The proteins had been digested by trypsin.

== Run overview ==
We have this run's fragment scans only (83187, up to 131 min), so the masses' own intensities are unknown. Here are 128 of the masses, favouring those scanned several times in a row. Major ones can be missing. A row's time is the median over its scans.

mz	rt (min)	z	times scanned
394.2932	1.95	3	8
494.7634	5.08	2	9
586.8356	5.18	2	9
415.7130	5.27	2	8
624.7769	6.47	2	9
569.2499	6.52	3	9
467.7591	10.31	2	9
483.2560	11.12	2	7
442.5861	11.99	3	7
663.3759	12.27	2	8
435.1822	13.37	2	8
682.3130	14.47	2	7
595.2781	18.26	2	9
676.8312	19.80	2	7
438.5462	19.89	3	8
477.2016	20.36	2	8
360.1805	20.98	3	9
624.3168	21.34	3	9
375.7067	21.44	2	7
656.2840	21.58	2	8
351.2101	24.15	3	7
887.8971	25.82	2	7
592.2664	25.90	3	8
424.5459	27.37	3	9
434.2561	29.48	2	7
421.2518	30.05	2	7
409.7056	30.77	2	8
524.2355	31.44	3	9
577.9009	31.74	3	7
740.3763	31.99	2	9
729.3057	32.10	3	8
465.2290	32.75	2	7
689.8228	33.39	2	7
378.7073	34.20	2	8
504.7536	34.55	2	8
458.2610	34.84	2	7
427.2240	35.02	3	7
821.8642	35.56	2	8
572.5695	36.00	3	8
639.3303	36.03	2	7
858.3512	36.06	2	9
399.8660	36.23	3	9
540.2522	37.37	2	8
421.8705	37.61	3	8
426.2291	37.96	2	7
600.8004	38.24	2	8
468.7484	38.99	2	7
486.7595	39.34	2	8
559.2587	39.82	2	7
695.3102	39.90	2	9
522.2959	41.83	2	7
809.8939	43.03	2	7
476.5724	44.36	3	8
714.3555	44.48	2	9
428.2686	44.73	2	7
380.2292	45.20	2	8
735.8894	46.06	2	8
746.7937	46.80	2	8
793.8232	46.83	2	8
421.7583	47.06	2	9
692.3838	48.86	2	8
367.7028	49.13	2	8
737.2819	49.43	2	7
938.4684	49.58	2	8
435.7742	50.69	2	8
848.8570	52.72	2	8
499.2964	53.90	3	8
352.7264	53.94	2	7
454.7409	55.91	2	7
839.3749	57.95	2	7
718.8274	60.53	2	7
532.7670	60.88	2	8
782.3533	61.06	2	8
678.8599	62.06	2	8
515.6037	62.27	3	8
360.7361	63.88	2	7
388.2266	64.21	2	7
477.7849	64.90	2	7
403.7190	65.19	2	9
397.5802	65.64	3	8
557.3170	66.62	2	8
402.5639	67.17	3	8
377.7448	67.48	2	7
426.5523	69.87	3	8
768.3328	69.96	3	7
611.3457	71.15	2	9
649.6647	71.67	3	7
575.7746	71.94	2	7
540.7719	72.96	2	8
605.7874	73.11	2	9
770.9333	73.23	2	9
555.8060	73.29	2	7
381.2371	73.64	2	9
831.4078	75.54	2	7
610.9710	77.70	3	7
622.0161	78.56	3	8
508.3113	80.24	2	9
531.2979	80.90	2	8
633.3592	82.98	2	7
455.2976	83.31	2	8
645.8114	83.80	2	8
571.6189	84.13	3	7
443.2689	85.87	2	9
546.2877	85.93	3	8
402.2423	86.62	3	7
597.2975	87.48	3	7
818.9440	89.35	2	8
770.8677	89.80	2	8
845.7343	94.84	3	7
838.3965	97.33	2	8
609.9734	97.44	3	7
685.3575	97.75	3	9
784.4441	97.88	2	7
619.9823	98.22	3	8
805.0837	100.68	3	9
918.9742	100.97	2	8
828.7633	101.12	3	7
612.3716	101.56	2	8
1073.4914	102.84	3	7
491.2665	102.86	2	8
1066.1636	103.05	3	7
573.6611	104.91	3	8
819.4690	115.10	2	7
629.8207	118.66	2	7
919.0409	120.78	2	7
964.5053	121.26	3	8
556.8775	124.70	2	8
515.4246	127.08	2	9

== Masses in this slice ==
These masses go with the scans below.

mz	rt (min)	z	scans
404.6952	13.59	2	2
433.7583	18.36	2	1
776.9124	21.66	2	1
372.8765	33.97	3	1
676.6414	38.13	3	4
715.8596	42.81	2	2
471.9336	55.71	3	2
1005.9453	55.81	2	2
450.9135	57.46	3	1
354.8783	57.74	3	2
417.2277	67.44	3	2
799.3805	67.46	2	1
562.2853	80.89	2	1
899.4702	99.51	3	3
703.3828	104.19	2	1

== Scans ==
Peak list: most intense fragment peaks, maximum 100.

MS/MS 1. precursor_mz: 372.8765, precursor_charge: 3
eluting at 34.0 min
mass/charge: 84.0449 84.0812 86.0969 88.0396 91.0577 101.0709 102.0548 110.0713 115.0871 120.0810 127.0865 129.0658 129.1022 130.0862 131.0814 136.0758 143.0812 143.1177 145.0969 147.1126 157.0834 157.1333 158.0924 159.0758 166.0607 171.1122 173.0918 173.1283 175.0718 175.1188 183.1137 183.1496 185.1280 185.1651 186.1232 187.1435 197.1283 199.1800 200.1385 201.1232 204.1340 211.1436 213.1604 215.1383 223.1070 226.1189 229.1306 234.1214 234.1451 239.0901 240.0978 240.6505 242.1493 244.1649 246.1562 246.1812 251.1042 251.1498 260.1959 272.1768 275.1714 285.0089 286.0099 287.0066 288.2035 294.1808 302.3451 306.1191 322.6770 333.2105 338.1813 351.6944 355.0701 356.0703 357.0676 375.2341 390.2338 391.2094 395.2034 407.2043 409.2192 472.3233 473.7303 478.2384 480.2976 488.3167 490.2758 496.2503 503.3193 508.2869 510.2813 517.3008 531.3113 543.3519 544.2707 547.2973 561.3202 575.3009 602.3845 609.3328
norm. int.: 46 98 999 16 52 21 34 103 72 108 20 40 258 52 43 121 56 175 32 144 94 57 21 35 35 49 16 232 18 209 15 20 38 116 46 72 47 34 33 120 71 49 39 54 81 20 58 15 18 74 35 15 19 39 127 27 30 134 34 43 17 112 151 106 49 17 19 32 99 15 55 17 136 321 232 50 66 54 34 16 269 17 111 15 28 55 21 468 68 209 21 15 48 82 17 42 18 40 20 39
Putative peptide: LHSAVISYAR
ID confidence: high, 99%
Fragment assignments: 86.0969 [imm L/I]; 496.2503 [y4]; 409.2192 [b4]; 175.1188 [y1]; 508.2869 [b5]; 251.1498 [b2]; 246.1562 [y2]; 136.0758 [imm Y]; 110.0713 [imm H]; 229.1306 [y2-NH3]; 338.1813 [b3]; 391.2094 [b4-H2O]; 609.3328 [y5]; 395.2034 [HSAV internal]; 158.0924 [y1-NH3]; 490.2758 [b5-H2O]; 478.2384 [y4-H2O]

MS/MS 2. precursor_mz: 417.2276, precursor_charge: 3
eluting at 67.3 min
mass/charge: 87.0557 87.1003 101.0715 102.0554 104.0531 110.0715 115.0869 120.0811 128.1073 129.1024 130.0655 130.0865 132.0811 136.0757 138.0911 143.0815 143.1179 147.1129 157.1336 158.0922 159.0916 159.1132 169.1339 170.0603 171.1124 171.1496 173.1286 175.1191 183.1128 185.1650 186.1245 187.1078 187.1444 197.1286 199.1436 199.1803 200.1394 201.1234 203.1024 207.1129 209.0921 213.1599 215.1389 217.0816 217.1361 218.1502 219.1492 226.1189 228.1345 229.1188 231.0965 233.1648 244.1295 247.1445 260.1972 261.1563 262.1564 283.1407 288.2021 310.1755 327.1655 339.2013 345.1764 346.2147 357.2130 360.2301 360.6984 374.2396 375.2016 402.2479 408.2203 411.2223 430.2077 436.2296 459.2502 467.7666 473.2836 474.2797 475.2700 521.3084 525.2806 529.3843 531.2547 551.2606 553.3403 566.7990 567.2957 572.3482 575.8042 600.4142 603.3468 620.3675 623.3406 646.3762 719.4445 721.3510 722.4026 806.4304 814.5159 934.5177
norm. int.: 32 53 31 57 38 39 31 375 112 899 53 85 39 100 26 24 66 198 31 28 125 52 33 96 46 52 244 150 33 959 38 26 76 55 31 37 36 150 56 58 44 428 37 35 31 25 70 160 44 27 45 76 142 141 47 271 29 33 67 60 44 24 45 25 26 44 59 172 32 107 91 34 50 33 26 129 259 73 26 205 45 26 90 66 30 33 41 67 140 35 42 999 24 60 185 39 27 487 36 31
Putative peptide: VTDKWFANLR
ID confidence: high, 99%
Fragment assignments: 806.4304 [y6]; 120.0811 [imm F]; 473.2836 [y4]; 173.1286 [a2]; 201.1234 [b2]; 175.1191 [y1]; 575.8042 [y9^2+]; 467.7666 [y7^2+]; 159.0916 [imm W]; 402.2479 [y3]; 531.2547 [TDKW internal]; 288.2021 [y2]; 430.2077 [DKW internal]; 345.1764 [TDK internal]; 525.2806 [y8^2+]; 327.1655 [TDK-H2O internal]; 567.2957 [y9-NH3^2+]; 411.2223 [precursor-H2O^3+]; 566.7990 [y9-H2O^2+]; 183.1128 [b2-H2O]; 87.0557 [imm N]; 934.5177 [y7]; 158.0922 [y1-NH3]; 459.2502 [y7-NH3^2+]

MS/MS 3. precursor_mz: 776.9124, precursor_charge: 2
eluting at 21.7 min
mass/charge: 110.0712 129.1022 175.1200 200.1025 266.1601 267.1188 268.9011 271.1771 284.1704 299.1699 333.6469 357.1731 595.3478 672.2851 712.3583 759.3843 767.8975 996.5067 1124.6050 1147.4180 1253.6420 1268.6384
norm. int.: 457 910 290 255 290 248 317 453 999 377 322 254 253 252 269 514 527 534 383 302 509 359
Putative peptide: AAGVEKGTENPLTHK as its M+1 isotope
ID confidence: fairly high, 90%
Fragment assignments: 284.1704 [y2]; 129.1022 [y1-H2O]; 996.5067 [y9]; 767.8975 [precursor-NH3^2+]; 1253.6420 [y11]; 110.0712 [imm H]; 271.1771 [a4]; 1124.6050 [y10]; 299.1699 [b4]; 1268.6384 [b13]; 266.1601 [y2-H2O]; 200.1025 [b3]; 357.1731 [AGVE internal]; 595.3478 [y5]

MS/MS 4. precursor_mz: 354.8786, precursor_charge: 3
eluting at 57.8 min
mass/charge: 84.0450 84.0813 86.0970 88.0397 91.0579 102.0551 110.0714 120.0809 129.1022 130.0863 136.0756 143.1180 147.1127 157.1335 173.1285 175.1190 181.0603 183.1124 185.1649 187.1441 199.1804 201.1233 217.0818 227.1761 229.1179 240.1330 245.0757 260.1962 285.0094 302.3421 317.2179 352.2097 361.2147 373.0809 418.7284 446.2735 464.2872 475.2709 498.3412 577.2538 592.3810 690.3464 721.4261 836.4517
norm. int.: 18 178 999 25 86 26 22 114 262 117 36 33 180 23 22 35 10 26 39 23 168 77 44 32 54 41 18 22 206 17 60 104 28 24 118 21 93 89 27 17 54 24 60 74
Putative peptide: LLDEKFGIK
ID confidence: high, 99%
Fragment assignments: 86.0970 [imm L/I]; 129.1022 [y1-H2O]; 147.1127 [y1]; 84.0813 [imm K-NH3]; 199.1804 [a2]; 418.7284 [y7^2+]; 130.0863 [y1-NH3]; 120.0809 [imm F]; 352.2097 [y6-H2O^2+]; 464.2872 [y4]; 475.2709 [y8^2+]; 201.1233 [LD-CO internal]; 836.4517 [y7]; 317.2179 [y3]; 721.4261 [y6]; 592.3810 [y5]; 229.1179 [LD internal]; 217.0818 [DE-CO internal]; 227.1761 [b2]; 361.2147 [y6^2+]; 102.0551 [imm E]; 88.0397 [imm D]; 260.1962 [y2]; 446.2735 [y4-H2O]; 245.0757 [DE internal]; 84.0450 [imm E-H2O]

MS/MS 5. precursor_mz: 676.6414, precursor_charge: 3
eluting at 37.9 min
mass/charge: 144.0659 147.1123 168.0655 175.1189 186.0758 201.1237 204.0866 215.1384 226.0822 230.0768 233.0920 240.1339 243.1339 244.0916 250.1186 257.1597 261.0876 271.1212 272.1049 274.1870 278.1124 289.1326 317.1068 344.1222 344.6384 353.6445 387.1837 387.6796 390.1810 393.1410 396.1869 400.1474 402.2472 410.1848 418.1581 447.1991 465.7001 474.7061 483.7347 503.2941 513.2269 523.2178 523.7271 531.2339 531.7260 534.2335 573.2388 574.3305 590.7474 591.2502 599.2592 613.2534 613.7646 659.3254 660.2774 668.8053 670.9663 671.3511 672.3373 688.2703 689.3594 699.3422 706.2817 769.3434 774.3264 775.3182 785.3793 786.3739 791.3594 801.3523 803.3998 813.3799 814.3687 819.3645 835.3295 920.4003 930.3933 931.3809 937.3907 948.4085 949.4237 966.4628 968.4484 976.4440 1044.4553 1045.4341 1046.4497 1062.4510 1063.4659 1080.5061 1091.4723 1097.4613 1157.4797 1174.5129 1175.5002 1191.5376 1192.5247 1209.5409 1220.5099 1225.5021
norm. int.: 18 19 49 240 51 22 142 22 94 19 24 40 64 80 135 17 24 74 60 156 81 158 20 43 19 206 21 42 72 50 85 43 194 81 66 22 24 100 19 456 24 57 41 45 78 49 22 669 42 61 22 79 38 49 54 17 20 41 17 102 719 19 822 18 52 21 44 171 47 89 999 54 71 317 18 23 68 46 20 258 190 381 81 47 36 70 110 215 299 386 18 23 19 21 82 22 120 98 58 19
Putative peptide: C(+57.02)KTGSGDIENYNDATQVR
ID confidence: high, 99%
Fragment assignments: 803.3998 [y7]; 706.2817 [b7]; 689.3594 [y6]; 574.3305 [y5]; 503.2941 [y4]; 1080.5061 [y9]; 966.4628 [y8]; 819.3645 [b8]; 948.4085 [b9]; 175.1189 [y1]; 1062.4510 [b10]; 353.6445 [b7^2+]; 402.2472 [y3]; 786.3739 [y7-NH3]; 289.1326 [b2]; 274.1870 [y2]; 250.1186 [NY-CO internal]; 1192.5247 [y10-NH3]; 688.2703 [b7-H2O]; 474.7061 [b9^2+]; 1209.5409 [y10]; 226.0822 [EN-H2O internal]; 801.3523 [b8-H2O]; 410.1848 [b8^2+]; 278.1124 [NY internal]; 244.0916 [EN internal]; 531.7260 [b10^2+]; 271.1212 [b2-H2O]; 390.1810 [b3]; 1045.4341 [b10-NH3]; 930.3933 [b9-H2O]; 243.1339 [IE internal]; 591.2502 [b6]; 272.1049 [b2-NH3]; 523.2178 [b10-NH3^2+]; 393.1410 [YND internal]; 534.2335 [b5]; 791.3594 [y14^2+]; 931.3809 [b9-NH3]; 671.3511 [y6-H2O]; 465.7001 [b9-H2O^2+]; 215.1384 [IE-CO internal]; 573.2388 [b6-H2O]; 1191.5376 [y10-H2O]; 447.1991 [b4]; 317.1068 [GSGD internal]; 670.9663 [precursor-NH3^3+]; 344.6384 [b7-H2O^2+]; 230.0768 [ND internal]; 483.7347 [y8^2+]; 257.1597 [y2-NH3]

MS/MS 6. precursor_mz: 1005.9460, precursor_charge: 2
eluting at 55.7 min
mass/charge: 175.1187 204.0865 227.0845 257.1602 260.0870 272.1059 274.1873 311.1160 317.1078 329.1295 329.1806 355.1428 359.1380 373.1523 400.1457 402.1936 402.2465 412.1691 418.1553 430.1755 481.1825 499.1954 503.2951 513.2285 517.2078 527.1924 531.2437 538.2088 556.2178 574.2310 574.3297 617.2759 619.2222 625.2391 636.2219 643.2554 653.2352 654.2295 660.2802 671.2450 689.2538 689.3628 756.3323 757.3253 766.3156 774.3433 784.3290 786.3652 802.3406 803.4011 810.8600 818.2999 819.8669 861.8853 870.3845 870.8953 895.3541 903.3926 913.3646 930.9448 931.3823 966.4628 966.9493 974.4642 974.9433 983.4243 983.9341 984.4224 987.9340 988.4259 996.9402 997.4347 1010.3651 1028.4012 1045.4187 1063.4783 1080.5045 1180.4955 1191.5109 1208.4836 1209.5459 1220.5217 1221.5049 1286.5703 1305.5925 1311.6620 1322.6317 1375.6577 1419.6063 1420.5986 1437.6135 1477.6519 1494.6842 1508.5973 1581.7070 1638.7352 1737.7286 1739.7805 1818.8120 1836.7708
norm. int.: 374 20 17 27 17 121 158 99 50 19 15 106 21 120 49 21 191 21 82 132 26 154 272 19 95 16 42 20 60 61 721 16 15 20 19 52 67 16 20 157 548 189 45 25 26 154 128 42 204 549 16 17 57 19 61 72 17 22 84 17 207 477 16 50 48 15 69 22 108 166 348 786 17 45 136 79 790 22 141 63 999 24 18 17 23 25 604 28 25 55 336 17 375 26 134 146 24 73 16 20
Compared with scan 5, the neutral mass is about 17.02 Da lighter. Shared peaks include scan 5's y3, y4, y5, y6, y7, y8, y9 and y10. Moved by the same mass: scan 5's b2 to 272.1059, b3 to 373.1523, b4 to 430.1755, b5 to 517.2078, b6 to 574.2310.
Putative peptide: C(+39.99)KTGSGDIENYNDATQVR
ID confidence: medium, 75%
Fragment assignments: 1209.5459 [y10]; 1080.5045 [y9]; 997.4347 [precursor-NH3^2+]; 574.3297 [y5]; 1322.6317 [y11]; 803.4011 [y7]; 689.2538 [b7]; 966.4628 [y8]; 1494.6842 [y13]; 175.1187 [y1]; 996.9402 [precursor-H2O^2+]; 503.2951 [y4]; 931.3823 [b9]; 802.3406 [b8]; 402.2465 [y3]; 689.3628 [y6]; 274.1873 [y2]; 671.2450 [b7-H2O]; 774.3433 [a8]; 499.1954 [b5-H2O]; 1638.7352 [y15]; 1045.4187 [b10]; 1581.7070 [y14]; 430.1755 [b4]; 784.3290 [b8-H2O]; 272.1059 [b2]; 373.1523 [b3]; 355.1428 [b3-H2O]; 517.2078 [b5]; 913.3646 [b9-H2O]; 1063.4783 [y9-NH3]; 1739.7805 [y16]; 1208.4836 [b11]; 870.3845 [y16^2+]; 574.2310 [b6]; 556.2178 [b6-H2O]; 819.8669 [y15^2+]; 317.1078 [GSGD internal]; 1028.4012 [b10-NH3]; 786.3652 [y7-NH3]; 257.1602 [y2-NH3]; 1508.5973 [b14]; 1305.5925 [y11-NH3]; 1180.4955 [a11]; 903.3926 [a9]; 412.1691 [b4-H2O]; 1836.7708 [b17]; 861.8853 [y16-NH3^2+]; 260.0870 [SGD internal]; 1477.6519 [y13-NH3]; 810.8600 [y15-H2O^2+]; 329.1806 [TQV internal]

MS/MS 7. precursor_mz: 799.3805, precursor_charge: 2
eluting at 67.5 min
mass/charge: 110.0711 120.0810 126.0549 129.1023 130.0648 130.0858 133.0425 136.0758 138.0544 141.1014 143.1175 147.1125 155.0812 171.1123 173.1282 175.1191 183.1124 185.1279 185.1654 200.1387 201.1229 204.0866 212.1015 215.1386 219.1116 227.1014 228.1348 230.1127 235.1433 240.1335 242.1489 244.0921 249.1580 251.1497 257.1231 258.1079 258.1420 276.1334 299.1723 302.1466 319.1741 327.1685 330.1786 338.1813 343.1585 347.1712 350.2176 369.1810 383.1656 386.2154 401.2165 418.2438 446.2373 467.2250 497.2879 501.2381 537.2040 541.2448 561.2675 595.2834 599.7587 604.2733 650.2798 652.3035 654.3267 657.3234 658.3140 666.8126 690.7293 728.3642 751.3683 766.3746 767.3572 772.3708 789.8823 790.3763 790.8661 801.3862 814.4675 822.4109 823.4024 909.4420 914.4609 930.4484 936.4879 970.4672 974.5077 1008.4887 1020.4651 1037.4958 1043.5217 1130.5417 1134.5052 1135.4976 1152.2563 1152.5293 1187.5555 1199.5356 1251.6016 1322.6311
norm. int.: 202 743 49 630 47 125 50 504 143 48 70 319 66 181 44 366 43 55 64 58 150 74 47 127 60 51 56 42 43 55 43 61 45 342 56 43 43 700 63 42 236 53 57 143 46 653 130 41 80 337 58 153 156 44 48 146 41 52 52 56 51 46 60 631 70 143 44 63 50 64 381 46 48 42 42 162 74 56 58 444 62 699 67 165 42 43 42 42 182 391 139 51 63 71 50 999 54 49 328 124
Putative peptide: no confident match

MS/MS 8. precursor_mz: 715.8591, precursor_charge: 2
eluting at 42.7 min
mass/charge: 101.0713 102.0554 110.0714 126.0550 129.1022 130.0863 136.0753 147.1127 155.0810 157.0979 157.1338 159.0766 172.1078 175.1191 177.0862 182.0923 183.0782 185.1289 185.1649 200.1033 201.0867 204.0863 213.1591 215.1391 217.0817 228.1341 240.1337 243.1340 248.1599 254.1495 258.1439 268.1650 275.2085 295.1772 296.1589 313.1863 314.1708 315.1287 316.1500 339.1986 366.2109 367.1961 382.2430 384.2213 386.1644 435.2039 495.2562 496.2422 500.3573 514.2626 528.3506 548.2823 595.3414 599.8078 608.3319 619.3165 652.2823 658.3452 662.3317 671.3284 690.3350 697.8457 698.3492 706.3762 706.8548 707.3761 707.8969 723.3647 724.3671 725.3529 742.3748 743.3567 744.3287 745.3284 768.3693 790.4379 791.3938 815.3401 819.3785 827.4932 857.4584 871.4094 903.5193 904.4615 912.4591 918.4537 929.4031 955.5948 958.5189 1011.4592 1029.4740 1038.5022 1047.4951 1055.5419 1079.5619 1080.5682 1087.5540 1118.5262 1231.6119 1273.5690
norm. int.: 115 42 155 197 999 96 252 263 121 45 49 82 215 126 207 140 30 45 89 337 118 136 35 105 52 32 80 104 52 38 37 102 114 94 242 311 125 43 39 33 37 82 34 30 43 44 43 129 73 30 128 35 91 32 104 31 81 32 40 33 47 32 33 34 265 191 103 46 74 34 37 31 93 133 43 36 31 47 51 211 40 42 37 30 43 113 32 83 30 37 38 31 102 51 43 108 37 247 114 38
Putative peptide: QAIAEVEKADQASA
ID confidence: high, 99%
Fragment assignments: 200.1033 [b2]; 313.1863 [b3]; 706.8548 [precursor-H2O^2+]; 1118.5262 [y11]; 296.1589 [b3-NH3]; 172.1078 [a2]; 177.0862 [y2]; 182.0923 [b2-H2O]; 496.2422 [b5-NH3]; 314.1708 [IAE internal]; 101.0713 [a1]; 1231.6119 [y12]; 918.4537 [y9]; 1047.4951 [y10]; 295.1772 [b3-H2O]; 159.0766 [y2-H2O]; 367.1961 [b4-NH3]; 819.3785 [y8]; 1055.5419 [b10]; 690.3350 [y7]; 723.3647 [b7-H2O]; 315.1287 [ADQ internal]; 386.1644 [ADQA internal]; 495.2562 [b5-H2O]; 102.0554 [imm E]; 662.3317 [b13-H2O^2+]; 1029.4740 [y10-H2O]; 366.2109 [b4-H2O]; 671.3284 [b13^2+]; 619.3165 [b12-NH3^2+]; 1038.5022 [b10-NH3]; 183.0782 [b2-NH3]; 384.2213 [b4]

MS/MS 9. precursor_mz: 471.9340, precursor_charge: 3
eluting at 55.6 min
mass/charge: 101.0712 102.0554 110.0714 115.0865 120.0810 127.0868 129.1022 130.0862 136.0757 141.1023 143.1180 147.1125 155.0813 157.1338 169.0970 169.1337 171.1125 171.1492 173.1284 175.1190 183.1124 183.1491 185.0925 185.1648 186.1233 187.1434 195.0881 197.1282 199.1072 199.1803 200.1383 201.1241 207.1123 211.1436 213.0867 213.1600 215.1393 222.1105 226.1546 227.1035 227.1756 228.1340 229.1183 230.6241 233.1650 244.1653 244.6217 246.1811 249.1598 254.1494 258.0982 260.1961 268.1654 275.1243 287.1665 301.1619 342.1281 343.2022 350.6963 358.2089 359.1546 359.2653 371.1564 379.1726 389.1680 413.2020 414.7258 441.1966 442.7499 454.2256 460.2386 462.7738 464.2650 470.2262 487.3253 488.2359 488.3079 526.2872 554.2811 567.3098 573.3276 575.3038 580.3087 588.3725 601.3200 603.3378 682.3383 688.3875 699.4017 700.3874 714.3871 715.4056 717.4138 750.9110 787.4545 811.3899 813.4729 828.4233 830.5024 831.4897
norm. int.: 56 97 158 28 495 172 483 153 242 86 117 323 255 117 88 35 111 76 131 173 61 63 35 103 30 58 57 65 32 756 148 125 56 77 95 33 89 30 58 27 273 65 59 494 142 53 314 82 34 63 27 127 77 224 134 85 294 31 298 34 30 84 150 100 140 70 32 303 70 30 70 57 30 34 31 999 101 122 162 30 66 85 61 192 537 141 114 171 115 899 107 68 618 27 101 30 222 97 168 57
Putative peptide: HHNVILPDEVLK
ID confidence: high, 99%
Fragment assignments: 488.2359 [b4]; 700.3874 [y6]; 601.3200 [b5]; 129.1022 [y1-H2O]; 147.1125 [y1]; 244.6217 [b4^2+]; 441.1966 [PDEV internal]; 350.6963 [y6^2+]; 342.1281 [PDE internal]; 275.1243 [b2]; 813.4729 [y7]; 554.2811 [PDEVL internal]; 110.0714 [imm H]; 130.0862 [y1-NH3]; 371.1564 [b3-H2O]; 603.3378 [y5]; 389.1680 [b3]; 260.1961 [y2]; 488.3079 [y4]; 102.0554 [imm E]; 301.1619 [b5^2+]; 359.2653 [y3]; 460.2386 [a4]; 573.3276 [a5]; 195.0881 [b3^2+]; 470.2262 [b4-H2O]; 464.2650 [HNVI internal]

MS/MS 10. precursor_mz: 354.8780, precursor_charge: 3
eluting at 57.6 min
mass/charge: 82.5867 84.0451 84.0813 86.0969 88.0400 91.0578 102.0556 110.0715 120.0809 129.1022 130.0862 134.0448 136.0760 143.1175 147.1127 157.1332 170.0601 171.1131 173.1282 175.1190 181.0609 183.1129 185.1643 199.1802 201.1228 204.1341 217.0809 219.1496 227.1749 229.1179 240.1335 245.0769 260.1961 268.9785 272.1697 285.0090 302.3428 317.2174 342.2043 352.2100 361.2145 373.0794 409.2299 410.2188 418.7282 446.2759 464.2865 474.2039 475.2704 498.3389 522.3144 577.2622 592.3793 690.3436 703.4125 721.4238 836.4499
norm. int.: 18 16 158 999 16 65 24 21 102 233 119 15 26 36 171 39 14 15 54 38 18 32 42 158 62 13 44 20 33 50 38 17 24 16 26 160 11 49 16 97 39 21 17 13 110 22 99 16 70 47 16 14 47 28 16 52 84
Same precursor as scan 4 and at about the same time. Recurring here: that scan's y3, y4, y5, y6, y6^2+, y7, y7^2+ and y8^2+.
Putative peptide: LLDEKFGIK
ID confidence: high, 99%
Fragment assignments: 86.0969 [imm L/I]; 129.1022 [y1-H2O]; 147.1127 [y1]; 84.0813 [imm K-NH3]; 199.1802 [a2]; 130.0862 [y1-NH3]; 418.7282 [y7^2+]; 120.0809 [imm F]; 464.2865 [y4]; 352.2100 [y6-H2O^2+]; 836.4499 [y7]; 475.2704 [y8^2+]; 201.1228 [LD-CO internal]; 721.4238 [y6]; 229.1179 [LD internal]; 317.2174 [y3]; 592.3793 [y5]; 217.0809 [DE-CO internal]; 361.2145 [y6^2+]; 143.1175 [GI-CO internal]; 227.1749 [b2]; 102.0556 [imm E]; 260.1961 [y2]; 446.2759 [y4-H2O]; 245.0769 [DE internal]; 84.0451 [imm E-H2O]; 703.4125 [y6-H2O]; 88.0400 [imm D]; 342.2043 [b3]; 171.1131 [GI internal]; 410.2188 [y7-NH3^2+]

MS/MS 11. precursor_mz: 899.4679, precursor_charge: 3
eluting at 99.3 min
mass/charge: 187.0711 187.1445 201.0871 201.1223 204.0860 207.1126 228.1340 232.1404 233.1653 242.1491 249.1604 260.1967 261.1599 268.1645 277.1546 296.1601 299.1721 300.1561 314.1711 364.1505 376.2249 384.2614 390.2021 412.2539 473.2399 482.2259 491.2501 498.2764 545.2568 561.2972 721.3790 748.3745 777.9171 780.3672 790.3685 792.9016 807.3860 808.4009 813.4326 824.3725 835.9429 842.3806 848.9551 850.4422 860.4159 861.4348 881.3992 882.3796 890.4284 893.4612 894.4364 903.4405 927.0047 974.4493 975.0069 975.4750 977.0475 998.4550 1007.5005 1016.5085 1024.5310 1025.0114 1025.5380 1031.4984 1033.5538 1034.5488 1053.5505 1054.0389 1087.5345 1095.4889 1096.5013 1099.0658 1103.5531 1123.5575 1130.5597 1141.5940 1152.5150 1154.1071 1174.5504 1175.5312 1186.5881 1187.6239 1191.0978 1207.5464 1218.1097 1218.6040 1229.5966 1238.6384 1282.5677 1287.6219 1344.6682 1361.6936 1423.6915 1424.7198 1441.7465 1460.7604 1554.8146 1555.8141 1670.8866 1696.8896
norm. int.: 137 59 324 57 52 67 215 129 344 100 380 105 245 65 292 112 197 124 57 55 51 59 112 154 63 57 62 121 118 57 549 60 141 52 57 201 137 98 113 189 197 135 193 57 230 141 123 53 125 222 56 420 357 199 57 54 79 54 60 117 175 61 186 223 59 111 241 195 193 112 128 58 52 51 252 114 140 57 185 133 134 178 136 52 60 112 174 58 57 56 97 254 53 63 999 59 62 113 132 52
Putative peptide: not identified

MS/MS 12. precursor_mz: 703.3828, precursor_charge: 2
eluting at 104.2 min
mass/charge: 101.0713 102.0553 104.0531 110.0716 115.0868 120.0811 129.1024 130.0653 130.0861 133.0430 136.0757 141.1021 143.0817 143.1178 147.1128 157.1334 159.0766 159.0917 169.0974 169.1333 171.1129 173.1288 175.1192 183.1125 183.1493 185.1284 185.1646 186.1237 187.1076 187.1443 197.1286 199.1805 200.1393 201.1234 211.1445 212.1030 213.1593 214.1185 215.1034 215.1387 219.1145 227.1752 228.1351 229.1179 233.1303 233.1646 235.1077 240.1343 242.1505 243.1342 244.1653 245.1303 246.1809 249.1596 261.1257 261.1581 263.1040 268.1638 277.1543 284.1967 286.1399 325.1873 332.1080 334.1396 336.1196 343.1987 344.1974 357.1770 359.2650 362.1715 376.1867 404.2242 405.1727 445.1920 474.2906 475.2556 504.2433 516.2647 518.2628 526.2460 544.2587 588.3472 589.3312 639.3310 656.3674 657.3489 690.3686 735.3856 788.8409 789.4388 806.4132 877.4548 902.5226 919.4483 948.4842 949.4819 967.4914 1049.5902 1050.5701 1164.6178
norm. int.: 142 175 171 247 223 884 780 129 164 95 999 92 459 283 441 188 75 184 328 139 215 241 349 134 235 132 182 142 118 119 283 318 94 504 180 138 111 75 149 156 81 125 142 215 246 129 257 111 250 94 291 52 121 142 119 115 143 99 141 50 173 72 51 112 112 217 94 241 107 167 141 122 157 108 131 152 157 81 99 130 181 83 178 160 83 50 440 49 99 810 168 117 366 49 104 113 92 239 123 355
Putative peptide: AAVDFIVSEDLVK
ID confidence: high, 99%
Fragment assignments: 120.0811 [imm F]; 789.4388 [y7]; 129.1024 [y1-H2O]; 143.0817 [b2]; 147.1128 [y1]; 690.3686 [y6]; 902.5226 [y8]; 1164.6178 [y10]; 242.1505 [b3]; 357.1770 [b4]; 1049.5902 [y9]; 115.0868 [a2]; 102.0553 [imm E]; 286.1399 [AVD internal]; 362.1715 [VDF internal]; 130.0861 [y1-NH3]; 504.2433 [b5]; 475.2556 [VDFI internal]; 376.1867 [DFI internal]; 474.2906 [y4]; 246.1809 [y2]; 445.1920 [SEDL internal]; 359.2650 [y3]; 332.1080 [SED internal]

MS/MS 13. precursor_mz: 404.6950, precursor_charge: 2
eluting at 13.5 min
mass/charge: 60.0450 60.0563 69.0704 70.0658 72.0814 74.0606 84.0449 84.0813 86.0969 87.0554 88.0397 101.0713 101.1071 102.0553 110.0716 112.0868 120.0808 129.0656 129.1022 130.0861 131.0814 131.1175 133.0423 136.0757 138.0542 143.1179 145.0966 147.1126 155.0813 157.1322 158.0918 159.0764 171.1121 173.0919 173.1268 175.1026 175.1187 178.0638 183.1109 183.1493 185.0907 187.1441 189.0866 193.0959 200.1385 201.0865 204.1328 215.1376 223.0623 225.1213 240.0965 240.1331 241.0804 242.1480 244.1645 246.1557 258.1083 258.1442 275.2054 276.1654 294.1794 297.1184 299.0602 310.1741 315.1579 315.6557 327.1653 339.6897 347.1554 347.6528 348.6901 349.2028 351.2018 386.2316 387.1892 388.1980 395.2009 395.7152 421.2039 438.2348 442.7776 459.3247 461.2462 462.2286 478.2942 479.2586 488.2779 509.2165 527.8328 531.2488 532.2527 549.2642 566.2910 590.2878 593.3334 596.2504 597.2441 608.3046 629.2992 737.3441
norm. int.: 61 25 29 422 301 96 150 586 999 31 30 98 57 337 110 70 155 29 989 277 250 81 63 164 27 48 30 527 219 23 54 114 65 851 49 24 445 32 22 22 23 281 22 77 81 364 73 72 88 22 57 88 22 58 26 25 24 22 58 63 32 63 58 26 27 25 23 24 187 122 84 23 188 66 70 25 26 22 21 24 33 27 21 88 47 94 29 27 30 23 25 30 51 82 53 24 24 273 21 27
Putative peptide: AEEQGFK
ID confidence: high, 99%
Fragment assignments: 129.1022 [y1-H2O]; 173.0919 [a2]; 84.0813 [imm K-NH3]; 147.1126 [y1]; 201.0865 [b2]; 102.0553 [imm E]; 130.0861 [y1-NH3]; 608.3046 [y5]; 351.2018 [y3]; 120.0808 [imm F]; 84.0449 [imm E-H2O]; 101.0713 [imm Q]; 479.2586 [y4]; 462.2286 [y4-NH3]; 240.1331 [y4^2+]; 590.2878 [y5-H2O]; 101.1071 [imm K]; 294.1794 [y2]; 737.3441 [y6]; 461.2462 [y4-H2O]

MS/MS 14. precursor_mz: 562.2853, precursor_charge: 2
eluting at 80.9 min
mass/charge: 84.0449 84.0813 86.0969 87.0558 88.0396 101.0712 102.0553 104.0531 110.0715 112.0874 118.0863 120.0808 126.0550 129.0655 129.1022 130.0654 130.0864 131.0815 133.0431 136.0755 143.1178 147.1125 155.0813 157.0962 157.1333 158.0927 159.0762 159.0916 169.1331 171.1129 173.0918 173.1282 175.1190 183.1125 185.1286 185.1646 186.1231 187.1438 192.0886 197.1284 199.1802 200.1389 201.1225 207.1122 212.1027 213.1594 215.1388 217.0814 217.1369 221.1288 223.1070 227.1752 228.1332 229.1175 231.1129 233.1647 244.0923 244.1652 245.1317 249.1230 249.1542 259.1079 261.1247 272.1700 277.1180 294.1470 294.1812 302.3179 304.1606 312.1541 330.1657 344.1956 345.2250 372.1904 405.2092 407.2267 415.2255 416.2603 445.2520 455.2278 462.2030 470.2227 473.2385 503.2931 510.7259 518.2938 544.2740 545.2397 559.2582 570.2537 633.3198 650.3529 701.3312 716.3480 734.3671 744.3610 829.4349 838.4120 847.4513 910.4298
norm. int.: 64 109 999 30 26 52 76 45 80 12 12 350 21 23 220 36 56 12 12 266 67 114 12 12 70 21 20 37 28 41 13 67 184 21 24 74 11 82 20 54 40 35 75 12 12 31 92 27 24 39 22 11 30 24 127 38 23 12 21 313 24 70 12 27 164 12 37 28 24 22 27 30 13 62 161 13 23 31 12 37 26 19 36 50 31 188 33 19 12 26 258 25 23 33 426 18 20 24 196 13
Putative peptide: EFLTDITER
ID confidence: high, 99%
Fragment assignments: 86.0969 [imm L/I]; 734.3671 [y6]; 120.0808 [imm F]; 249.1230 [a2]; 633.3198 [y5]; 847.4513 [y7]; 518.2938 [y4]; 175.1190 [y1]; 277.1180 [b2]; 405.2092 [y3]; 215.1388 [LT internal]; 187.1438 [LT-CO internal]; 102.0553 [a1]; 201.1225 [DI-CO internal]; 259.1079 [b2-H2O]; 84.0449 [imm E-H2O]; 372.1904 [b3-H2O]; 197.1284 [LT-H2O internal]; 473.2385 [b4-H2O]; 217.0814 [TD internal]; 330.1657 [LTD internal]; 88.0396 [imm D]; 304.1606 [y2]; 229.1175 [DI internal]; 415.2255 [y7-H2O^2+]; 312.1541 [LTD-H2O internal]; 158.0927 [y1-NH3]; 829.4349 [y7-H2O]; 112.0874 [imm R-NH3]

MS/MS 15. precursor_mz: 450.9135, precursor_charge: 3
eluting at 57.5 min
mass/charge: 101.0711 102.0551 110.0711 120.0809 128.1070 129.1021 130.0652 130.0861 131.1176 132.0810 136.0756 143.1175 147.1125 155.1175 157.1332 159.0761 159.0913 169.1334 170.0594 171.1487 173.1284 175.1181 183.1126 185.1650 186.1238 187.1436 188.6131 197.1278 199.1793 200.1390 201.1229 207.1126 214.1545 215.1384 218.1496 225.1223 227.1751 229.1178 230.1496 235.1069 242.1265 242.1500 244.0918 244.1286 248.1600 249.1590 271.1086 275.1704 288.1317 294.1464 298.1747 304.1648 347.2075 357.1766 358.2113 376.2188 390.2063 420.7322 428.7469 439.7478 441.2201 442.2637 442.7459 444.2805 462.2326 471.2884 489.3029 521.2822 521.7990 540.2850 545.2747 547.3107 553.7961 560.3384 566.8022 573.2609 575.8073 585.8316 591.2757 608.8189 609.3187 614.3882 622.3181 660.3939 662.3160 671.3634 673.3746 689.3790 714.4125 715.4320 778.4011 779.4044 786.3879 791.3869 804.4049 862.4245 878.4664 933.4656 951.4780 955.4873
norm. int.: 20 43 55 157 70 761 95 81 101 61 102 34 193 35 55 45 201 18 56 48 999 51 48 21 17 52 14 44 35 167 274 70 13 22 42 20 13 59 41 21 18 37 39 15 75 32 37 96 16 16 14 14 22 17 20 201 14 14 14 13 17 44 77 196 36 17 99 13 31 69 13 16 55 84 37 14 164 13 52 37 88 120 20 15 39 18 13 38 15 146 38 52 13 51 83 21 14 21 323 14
Putative peptide: SIAKFDEALTGAK
ID confidence: high, 99%
Fragment assignments: 173.1284 [a2]; 129.1021 [y1-H2O]; 951.4780 [y9]; 201.1229 [b2]; 376.2188 [y4]; 147.1125 [y1]; 200.1390 [y2-H2O]; 575.8073 [y11^2+]; 120.0809 [imm F]; 489.3029 [y5]; 275.1704 [y3]; 560.3384 [y6]; 804.4049 [y8]; 130.0861 [y1-NH3]; 540.2850 [y10^2+]; 187.1436 [LT-CO internal]; 791.3869 [b7]; 183.1126 [b2-H2O]; 159.0761 [TG internal]; 197.1278 [LT-H2O internal]; 102.0551 [imm E]; 218.1496 [y2]; 689.3790 [y7]; 566.8022 [y11-H2O^2+]; 462.2326 [AKFD internal]; 347.2075 [AKF internal]; 215.1384 [LT internal]; 933.4656 [y9-H2O]; 862.4245 [b8]; 358.2113 [y4-H2O]; 671.3634 [y7-H2O]; 471.2884 [y5-H2O]; 188.6131 [y4^2+]; 786.3879 [y8-H2O]

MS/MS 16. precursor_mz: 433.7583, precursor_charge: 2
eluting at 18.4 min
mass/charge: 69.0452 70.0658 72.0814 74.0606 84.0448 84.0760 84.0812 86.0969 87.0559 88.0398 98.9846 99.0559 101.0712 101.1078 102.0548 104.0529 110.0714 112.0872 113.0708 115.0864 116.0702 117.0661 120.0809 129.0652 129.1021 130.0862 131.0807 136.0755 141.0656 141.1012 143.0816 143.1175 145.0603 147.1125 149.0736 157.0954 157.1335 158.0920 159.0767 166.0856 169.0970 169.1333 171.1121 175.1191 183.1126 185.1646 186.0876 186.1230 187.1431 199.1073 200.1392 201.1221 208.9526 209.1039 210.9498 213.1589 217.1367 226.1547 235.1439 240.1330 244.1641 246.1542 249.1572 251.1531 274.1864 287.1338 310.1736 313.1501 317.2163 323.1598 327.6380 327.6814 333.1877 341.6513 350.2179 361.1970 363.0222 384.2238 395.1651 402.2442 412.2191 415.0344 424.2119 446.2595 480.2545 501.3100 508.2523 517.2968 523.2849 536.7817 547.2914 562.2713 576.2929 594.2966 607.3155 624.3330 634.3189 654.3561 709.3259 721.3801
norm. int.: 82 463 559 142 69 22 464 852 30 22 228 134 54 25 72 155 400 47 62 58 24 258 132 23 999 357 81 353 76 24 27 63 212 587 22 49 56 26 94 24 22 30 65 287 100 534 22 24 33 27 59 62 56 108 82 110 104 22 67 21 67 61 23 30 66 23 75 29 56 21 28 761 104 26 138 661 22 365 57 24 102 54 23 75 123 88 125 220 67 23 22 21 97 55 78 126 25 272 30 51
Putative peptide: VLHAEGIK
ID confidence: high, 99%
Fragment assignments: 129.1021 [y1-H2O]; 86.0969 [imm L/I]; 327.6814 [y6^2+]; 147.1125 [y1]; 72.0814 [imm V]; 185.1646 [a2]; 84.0812 [imm K-NH3]; 110.0714 [imm H]; 384.2238 [y7^2+]; 130.0862 [y1-NH3]; 654.3561 [y6]; 517.2968 [y5]; 350.2179 [b3]; 213.1589 [b2]; 607.3155 [b6]; 446.2595 [y4]; 102.0548 [imm E]; 84.0448 [imm E-H2O]; 395.1651 [HAEG internal]; 317.2163 [y3]; 101.1078 [imm K]

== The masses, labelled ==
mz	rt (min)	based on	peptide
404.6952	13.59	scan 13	AEEQGFK
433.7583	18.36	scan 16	VLHAEGIK
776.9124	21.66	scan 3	AAGVEKGTENPLTHK as its M+1 isotope
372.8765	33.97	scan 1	LHSAVISYAR
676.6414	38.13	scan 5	C(+57.02)KTGSGDIENYNDATQVR
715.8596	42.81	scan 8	QAIAEVEKADQASA
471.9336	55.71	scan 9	HHNVILPDEVLK
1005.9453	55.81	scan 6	C(+39.99)KTGSGDIENYNDATQVR (uncertain)
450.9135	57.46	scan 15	SIAKFDEALTGAK
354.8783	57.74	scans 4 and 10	LLDEKFGIK
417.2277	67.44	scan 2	VTDKWFANLR
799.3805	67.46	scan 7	unknown
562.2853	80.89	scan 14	EFLTDITER
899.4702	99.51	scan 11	unknown
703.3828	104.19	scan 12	AAVDFIVSEDLVK